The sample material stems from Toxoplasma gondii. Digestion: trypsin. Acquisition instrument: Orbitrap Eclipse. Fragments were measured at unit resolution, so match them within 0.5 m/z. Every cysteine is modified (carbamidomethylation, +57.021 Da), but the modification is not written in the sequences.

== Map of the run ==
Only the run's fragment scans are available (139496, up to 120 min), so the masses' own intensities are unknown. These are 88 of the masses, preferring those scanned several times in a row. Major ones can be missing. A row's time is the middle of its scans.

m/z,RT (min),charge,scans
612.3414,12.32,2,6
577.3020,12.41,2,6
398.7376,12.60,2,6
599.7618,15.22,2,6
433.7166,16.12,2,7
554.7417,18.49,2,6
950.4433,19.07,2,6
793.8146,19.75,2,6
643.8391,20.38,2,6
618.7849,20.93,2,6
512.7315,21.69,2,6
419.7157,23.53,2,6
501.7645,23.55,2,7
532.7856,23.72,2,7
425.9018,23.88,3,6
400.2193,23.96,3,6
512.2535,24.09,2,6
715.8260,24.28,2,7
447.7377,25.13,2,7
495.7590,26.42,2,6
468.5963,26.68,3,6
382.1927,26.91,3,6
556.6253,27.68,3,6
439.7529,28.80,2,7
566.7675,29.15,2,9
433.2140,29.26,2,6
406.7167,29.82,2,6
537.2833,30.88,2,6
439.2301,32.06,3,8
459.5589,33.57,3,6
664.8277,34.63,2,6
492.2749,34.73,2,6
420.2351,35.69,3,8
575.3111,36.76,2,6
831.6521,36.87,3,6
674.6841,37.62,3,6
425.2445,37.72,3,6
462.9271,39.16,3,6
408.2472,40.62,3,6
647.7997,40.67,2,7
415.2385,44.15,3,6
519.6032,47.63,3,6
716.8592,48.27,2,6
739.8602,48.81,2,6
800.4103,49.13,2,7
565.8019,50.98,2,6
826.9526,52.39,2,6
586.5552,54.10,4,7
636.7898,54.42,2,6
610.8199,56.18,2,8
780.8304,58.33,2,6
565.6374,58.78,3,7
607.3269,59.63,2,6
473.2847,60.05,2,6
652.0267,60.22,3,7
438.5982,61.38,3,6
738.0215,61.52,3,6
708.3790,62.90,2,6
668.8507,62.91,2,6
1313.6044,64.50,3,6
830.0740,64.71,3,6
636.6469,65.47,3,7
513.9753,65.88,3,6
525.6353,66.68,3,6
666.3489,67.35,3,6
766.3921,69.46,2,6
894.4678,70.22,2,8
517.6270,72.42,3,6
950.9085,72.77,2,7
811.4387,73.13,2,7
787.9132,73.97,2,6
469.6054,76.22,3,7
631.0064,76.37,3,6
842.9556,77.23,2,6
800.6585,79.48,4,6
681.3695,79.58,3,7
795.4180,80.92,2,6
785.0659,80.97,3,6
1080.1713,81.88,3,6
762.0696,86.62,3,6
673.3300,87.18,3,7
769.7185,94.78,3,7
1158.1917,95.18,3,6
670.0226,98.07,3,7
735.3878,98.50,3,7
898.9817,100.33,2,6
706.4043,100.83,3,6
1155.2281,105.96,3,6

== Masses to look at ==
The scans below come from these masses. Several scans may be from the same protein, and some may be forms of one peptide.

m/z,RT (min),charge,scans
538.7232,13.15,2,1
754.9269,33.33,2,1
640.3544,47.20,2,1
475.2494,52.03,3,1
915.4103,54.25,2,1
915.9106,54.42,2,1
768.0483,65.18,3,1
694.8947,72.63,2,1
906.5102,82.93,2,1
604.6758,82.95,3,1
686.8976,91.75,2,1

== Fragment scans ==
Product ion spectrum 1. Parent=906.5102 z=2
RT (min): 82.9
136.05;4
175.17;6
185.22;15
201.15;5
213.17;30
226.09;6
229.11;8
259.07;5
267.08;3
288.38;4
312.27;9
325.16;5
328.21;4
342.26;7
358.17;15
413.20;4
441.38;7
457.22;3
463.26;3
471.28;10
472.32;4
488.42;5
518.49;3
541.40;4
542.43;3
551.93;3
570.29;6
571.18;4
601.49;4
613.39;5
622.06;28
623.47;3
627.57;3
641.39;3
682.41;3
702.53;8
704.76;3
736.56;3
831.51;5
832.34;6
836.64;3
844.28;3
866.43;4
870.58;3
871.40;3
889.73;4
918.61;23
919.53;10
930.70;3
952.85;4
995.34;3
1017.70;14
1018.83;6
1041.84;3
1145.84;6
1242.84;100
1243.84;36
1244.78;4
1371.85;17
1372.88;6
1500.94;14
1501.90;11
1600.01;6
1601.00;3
Leading candidate: VLVEEPQVSETISILR (99%)
Assignments: 175.17 (y1), 288.38 (y2), 488.42 (y4), 601.49 (y5), 702.53 (y6), 831.51 (y7), 918.61 (y8), 1017.70 (y9), 1145.84 (y10), 1242.84 (y11), 622.06 (y11++), 1371.85 (y12), 1500.94 (y13), 1600.01 (y14), 213.17 (b2), 312.27 (b3), 441.38 (b4), 570.29 (b5), 471.28 (y4-NH3), 185.22 (a2), 472.32 (y4-NH3 isotope), 919.53 (y8 isotope), 1018.83 (y9 isotope), 1243.84 (y11 isotope), 1372.88 (y12 isotope), 1501.90 (y13 isotope), 1601.00 (y14 isotope)

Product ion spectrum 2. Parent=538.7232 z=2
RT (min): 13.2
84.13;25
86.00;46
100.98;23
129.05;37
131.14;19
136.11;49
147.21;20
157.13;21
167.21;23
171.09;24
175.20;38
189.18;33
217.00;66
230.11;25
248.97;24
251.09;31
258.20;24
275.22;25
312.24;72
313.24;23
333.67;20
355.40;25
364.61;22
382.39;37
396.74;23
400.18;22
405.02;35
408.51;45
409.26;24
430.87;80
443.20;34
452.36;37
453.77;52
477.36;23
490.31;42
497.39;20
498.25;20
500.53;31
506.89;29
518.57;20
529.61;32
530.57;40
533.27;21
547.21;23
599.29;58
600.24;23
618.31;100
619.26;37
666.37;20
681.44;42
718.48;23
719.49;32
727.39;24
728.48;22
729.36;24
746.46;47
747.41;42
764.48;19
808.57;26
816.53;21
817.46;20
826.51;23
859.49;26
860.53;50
Leading candidate: M(ox)TM(ox)GFSDQK (90%)
Assignments: 147.21 (y1), 275.22 (y2), 477.36 (y4), 681.44 (y6), 248.97 (b2), 129.05 (y1-H2O), 258.20 (y2-NH3), 529.61 (p-H2O++)

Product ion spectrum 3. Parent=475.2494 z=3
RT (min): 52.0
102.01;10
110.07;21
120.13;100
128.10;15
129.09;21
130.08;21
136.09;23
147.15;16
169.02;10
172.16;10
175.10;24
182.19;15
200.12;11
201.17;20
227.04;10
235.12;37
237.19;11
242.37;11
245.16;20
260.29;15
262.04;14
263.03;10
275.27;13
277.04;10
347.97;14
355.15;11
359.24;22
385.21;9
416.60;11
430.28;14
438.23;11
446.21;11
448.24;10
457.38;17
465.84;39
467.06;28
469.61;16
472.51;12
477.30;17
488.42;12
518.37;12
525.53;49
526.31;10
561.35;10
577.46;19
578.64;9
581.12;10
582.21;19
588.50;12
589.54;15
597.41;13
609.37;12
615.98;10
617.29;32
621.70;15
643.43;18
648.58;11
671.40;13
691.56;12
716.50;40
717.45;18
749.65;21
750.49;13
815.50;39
Leading candidate: FNLPHVVEEPSR (99%)
Assignments: 175.10 (y1), 359.24 (y3), 488.42 (y4), 617.29 (y5), 716.50 (y6), 815.50 (y7), 525.53 (y9++), 609.37 (b5), 245.16 (b2-NH3 or y2-NH3), 262.04 (y2 or b2), 469.61 (p-H2O+++), 110.07 (immonium H), 120.13 (immonium F), 717.45 (y6 isotope)

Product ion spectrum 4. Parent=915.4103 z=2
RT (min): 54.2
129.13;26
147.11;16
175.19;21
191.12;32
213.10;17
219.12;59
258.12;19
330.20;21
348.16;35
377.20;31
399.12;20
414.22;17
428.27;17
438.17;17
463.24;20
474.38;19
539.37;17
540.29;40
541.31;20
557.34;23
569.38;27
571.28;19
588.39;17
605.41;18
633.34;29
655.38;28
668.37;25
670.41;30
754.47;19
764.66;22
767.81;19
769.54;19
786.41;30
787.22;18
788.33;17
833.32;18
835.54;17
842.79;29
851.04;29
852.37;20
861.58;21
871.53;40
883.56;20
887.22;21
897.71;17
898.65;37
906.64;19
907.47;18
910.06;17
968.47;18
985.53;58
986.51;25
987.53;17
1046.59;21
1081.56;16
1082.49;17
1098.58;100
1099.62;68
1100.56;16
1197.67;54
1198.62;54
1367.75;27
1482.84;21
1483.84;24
Leading candidate: M(ox)AEDGLVLNSEDYTEK (99%)
Assignments: 147.11 (y1), 377.20 (y3), 540.29 (y4), 655.38 (y5), 871.53 (y7), 985.53 (y8), 1098.58 (y9), 1197.67 (y10), 1367.75 (y12), 1482.84 (y13), 219.12 (b2), 348.16 (b3), 463.24 (b4), 633.34 (b6), 1046.59 (b10), 129.13 (y1-H2O), 258.12 (y2-H2O), 968.47 (y8-NH3), 1081.56 (y9-NH3), 330.20 (b3-H2O), 191.12 (a2), 605.41 (a6), 906.64 (p-H2O++), 986.51 (y8 isotope), 1099.62 (y9 isotope), 1483.84 (y13 isotope)

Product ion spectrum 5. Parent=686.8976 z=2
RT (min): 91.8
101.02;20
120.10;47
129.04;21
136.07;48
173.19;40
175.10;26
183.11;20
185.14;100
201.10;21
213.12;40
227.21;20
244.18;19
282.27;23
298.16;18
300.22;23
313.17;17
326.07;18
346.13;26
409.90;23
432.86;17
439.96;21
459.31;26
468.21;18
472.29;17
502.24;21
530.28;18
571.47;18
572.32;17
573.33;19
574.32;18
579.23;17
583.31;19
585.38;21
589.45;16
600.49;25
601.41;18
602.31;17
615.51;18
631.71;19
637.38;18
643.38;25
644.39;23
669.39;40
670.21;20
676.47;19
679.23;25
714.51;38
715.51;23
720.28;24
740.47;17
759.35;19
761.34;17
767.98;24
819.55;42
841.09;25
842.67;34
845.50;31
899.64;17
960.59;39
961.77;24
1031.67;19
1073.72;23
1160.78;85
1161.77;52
Leading candidate: VISLDMAALIAGAK (99%)
Assignments: 346.13 (y4), 459.31 (y5), 643.38 (y7), 714.51 (y8), 845.50 (y9), 960.59 (y10), 1073.72 (y11), 1160.78 (y12), 637.38 (y13++), 213.12 (b2), 300.22 (b3), 201.10 (y2-NH3), 282.27 (b3-H2O), 185.14 (a2), 961.77 (y10 isotope), 1161.77 (y12 isotope)

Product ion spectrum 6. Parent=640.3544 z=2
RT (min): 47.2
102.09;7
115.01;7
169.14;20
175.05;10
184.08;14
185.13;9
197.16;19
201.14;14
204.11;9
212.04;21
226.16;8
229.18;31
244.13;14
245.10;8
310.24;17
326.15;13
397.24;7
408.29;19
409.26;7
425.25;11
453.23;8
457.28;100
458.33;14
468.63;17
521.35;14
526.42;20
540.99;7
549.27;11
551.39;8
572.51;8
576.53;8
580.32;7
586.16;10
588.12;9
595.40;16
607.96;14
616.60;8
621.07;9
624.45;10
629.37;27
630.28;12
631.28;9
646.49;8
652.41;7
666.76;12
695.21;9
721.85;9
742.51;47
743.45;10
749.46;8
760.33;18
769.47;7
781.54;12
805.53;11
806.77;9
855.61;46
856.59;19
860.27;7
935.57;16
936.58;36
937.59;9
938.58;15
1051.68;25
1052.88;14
Leading candidate: NNPVLLGDPGVGK (99%)
Assignments: 204.11 (y2), 457.28 (y5), 572.51 (y6), 629.37 (y7), 742.51 (y8), 855.61 (y9), 1051.68 (y11), 526.42 (y11++), 229.18 (b2), 326.15 (b3), 425.25 (b4), 936.58 (y10-H2O), 212.04 (b2-NH3), 408.29 (b4-NH3), 521.35 (b5-NH3), 805.53 (b8-H2O), 201.14 (a2), 397.24 (a4), 409.26 (b4-NH3 isotope), 458.33 (y5 isotope), 630.28 (y7 isotope), 743.45 (y8 isotope), 856.59 (y9 isotope)

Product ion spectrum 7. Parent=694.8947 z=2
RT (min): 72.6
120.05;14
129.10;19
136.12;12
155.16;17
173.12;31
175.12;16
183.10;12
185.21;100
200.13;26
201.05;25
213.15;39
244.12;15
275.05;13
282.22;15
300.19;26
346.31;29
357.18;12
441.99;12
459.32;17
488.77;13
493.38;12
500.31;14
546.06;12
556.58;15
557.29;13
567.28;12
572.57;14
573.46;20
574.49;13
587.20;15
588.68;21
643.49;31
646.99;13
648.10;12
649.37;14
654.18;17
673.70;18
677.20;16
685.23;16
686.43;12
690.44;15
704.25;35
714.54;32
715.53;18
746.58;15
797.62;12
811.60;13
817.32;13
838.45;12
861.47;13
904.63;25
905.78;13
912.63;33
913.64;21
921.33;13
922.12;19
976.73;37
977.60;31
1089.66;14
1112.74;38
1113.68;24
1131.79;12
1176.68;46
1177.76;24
Compared with scan 5, this peptide measures about 15.99 Da heavier. Recurring here: that scan's b2, b3, y4, y5, y7 and y8. Shifted by that mass: that scan's y9 to 861.47, y10 to 976.73, y11 to 1089.66, y12 to 1176.68.
Leading candidate: VISLDM(ox)AALIAGAK (99%)
Assignments: 346.31 (y4), 459.32 (y5), 572.57 (y6), 643.49 (y7), 714.54 (y8), 861.47 (y9), 976.73 (y10), 1089.66 (y11), 1176.68 (y12), 213.15 (b2), 300.19 (b3), 746.58 (b7), 200.13 (y2-H2O), 282.22 (b3-H2O), 912.63 (b9-H2O), 185.21 (a2), 500.31 (a5), 715.53 (y8 isotope), 913.64 (b9-H2O isotope), 1177.76 (y12 isotope)

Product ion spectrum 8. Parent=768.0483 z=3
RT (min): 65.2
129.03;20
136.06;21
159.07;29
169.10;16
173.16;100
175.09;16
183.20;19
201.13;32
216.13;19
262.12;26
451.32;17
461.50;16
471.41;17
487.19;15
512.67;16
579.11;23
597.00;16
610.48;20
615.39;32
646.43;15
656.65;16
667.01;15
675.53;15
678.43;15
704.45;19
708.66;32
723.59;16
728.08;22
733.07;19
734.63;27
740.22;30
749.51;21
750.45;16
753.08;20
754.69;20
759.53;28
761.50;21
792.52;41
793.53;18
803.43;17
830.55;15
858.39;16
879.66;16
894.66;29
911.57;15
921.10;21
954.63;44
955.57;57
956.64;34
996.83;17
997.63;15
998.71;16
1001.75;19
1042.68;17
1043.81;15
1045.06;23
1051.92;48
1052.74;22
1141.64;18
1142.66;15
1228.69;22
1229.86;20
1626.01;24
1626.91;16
Leading candidate: TVTCSKPQTASWYNNLLYR (99%)
Assignments: 175.09 (y1), 451.32 (y3), 678.43 (y5), 792.52 (y6), 955.57 (y7), 1141.64 (y8), 1228.69 (y9), 1626.01 (y13), 921.10 (y15++), 1051.92 (y17++), 734.63 (y18+++), 201.13 (b2), 1042.68 (y17-H2O++), 183.20 (b2-H2O), 173.16 (a2), 136.06 (immonium Y), 159.07 (immonium W), 793.53 (y6 isotope), 956.64 (y7 isotope), 1142.66 (y8 isotope), 1229.86 (y9 isotope), 1626.91 (y13 isotope)

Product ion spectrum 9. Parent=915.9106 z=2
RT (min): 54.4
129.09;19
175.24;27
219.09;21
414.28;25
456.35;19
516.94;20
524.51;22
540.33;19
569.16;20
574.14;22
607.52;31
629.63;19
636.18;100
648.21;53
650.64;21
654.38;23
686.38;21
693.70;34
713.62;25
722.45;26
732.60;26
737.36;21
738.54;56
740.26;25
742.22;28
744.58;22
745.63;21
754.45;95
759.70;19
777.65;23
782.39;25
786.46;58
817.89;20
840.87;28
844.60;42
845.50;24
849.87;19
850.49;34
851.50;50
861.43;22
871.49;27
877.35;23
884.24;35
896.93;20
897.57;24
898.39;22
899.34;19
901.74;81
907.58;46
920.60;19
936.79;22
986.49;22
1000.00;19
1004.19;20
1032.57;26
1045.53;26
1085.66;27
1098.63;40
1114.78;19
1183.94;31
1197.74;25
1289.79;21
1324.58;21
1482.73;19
Leading candidate: M(ox)AEDGLVLNSEDYTEK isolated at M+1 (55%)
Assignments: 540.33 (y4), 871.49 (y7), 1098.63 (y9), 1197.74 (y10), 1482.73 (y13), 742.22 (y13++), 219.09 (b2), 732.60 (b7), 129.09 (y1-H2O)

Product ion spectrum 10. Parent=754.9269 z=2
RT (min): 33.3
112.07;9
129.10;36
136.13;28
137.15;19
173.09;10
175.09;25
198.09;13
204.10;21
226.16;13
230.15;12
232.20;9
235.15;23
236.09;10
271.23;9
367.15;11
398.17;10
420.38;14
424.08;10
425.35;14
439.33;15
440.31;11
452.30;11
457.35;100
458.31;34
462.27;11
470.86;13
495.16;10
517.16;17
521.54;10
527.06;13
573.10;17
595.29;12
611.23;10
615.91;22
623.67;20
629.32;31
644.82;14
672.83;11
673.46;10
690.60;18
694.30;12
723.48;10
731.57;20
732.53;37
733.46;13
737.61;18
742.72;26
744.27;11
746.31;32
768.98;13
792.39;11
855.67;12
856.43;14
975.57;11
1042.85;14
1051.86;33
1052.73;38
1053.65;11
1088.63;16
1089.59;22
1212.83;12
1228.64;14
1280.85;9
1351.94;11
Compared with scan 6, this peptide measures about 229.14 Da heavier. Recurring here: that scan's y2, y5, y7, y8, y9 and y11.
Leading candidate: TKNNPVLLGDPGVGK (98%)
Assignments: 204.10 (y2), 457.35 (y5), 629.32 (y7), 742.72 (y8), 855.67 (y9), 1051.86 (y11), 230.15 (b2), 1052.73 (b10), 129.10 (y1-H2O), 439.33 (y5-H2O), 746.31 (p-H2O++), 1053.65 (b10 isotope)

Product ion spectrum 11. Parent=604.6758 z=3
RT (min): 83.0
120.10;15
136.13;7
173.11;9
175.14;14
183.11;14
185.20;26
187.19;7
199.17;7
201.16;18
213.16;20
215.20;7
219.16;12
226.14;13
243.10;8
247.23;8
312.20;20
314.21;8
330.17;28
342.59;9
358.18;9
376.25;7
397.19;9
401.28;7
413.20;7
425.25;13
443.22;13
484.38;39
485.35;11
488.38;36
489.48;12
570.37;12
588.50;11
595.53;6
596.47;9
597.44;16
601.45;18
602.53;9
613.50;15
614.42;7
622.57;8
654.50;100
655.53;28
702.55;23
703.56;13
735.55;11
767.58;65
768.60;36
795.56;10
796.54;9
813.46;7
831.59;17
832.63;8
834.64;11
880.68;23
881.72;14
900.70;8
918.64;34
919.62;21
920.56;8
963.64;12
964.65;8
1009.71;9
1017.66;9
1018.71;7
The same neutral mass as scan 1, at another charge and at about the same time. Recurring here: that scan's b5, y1, y4, y5, y6, y7, y8 and y9.
Leading candidate: VLVEEPQVSETISILR (99%)
Assignments: 175.14 (y1), 401.28 (y3), 201.16 (y3++), 488.38 (y4), 601.45 (y5), 702.55 (y6), 831.59 (y7), 918.64 (y8), 1017.66 (y9), 213.16 (b2), 312.20 (b3), 570.37 (b5), 795.56 (b7), 813.46 (y7-H2O), 597.44 (b11-H2O++), 185.20 (a2), 489.48 (y4 isotope), 602.53 (y5 isotope), 703.56 (y6 isotope), 832.63 (y7 isotope), 919.62 (y8 isotope), 1018.71 (y9 isotope)

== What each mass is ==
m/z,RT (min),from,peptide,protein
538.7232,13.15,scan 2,M(ox)TM(ox)GFSDQK,"ClpB, putative (S8FDW1)"
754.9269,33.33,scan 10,TKNNPVLLGDPGVGK,"ClpB, putative (S8FDW1)"
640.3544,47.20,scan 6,NNPVLLGDPGVGK,"ClpB, putative (S8FDW1)"
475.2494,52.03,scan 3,FNLPHVVEEPSR,"ClpB, putative (S8FDW1)"
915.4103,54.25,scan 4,M(ox)AEDGLVLNSEDYTEK,"ClpB, putative (S8FDW1)"
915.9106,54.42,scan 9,M(ox)AEDGLVLNSEDYTEK isolated at M+1 (uncertain),"ClpB, putative (S8FDW1), if the peptide is right"
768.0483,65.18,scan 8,TVTCSKPQTASWYNNLLYR,"ClpB, putative (S8FDW1)"
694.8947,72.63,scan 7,VISLDM(ox)AALIAGAK,"ClpB, putative (S8FDW1)"
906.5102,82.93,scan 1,VLVEEPQVSETISILR,"ClpB, putative (S8FDW1)"
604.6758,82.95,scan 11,VLVEEPQVSETISILR,"ClpB, putative (S8FDW1)"
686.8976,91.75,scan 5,VISLDMAALIAGAK,"ClpB, putative (S8FDW1)"

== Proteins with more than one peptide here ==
- Scans 1, 2, 3, 4, 5, 6, 7, 8, 10 and 11: 8 peptides of ClpB, putative (TGME49_275690, S8FDW1). These scans cover residues 102-132, 138-153, 219-227, 345-359, 384-397 and 485-500 of its 1022 residues. Scan 9 may belong here too.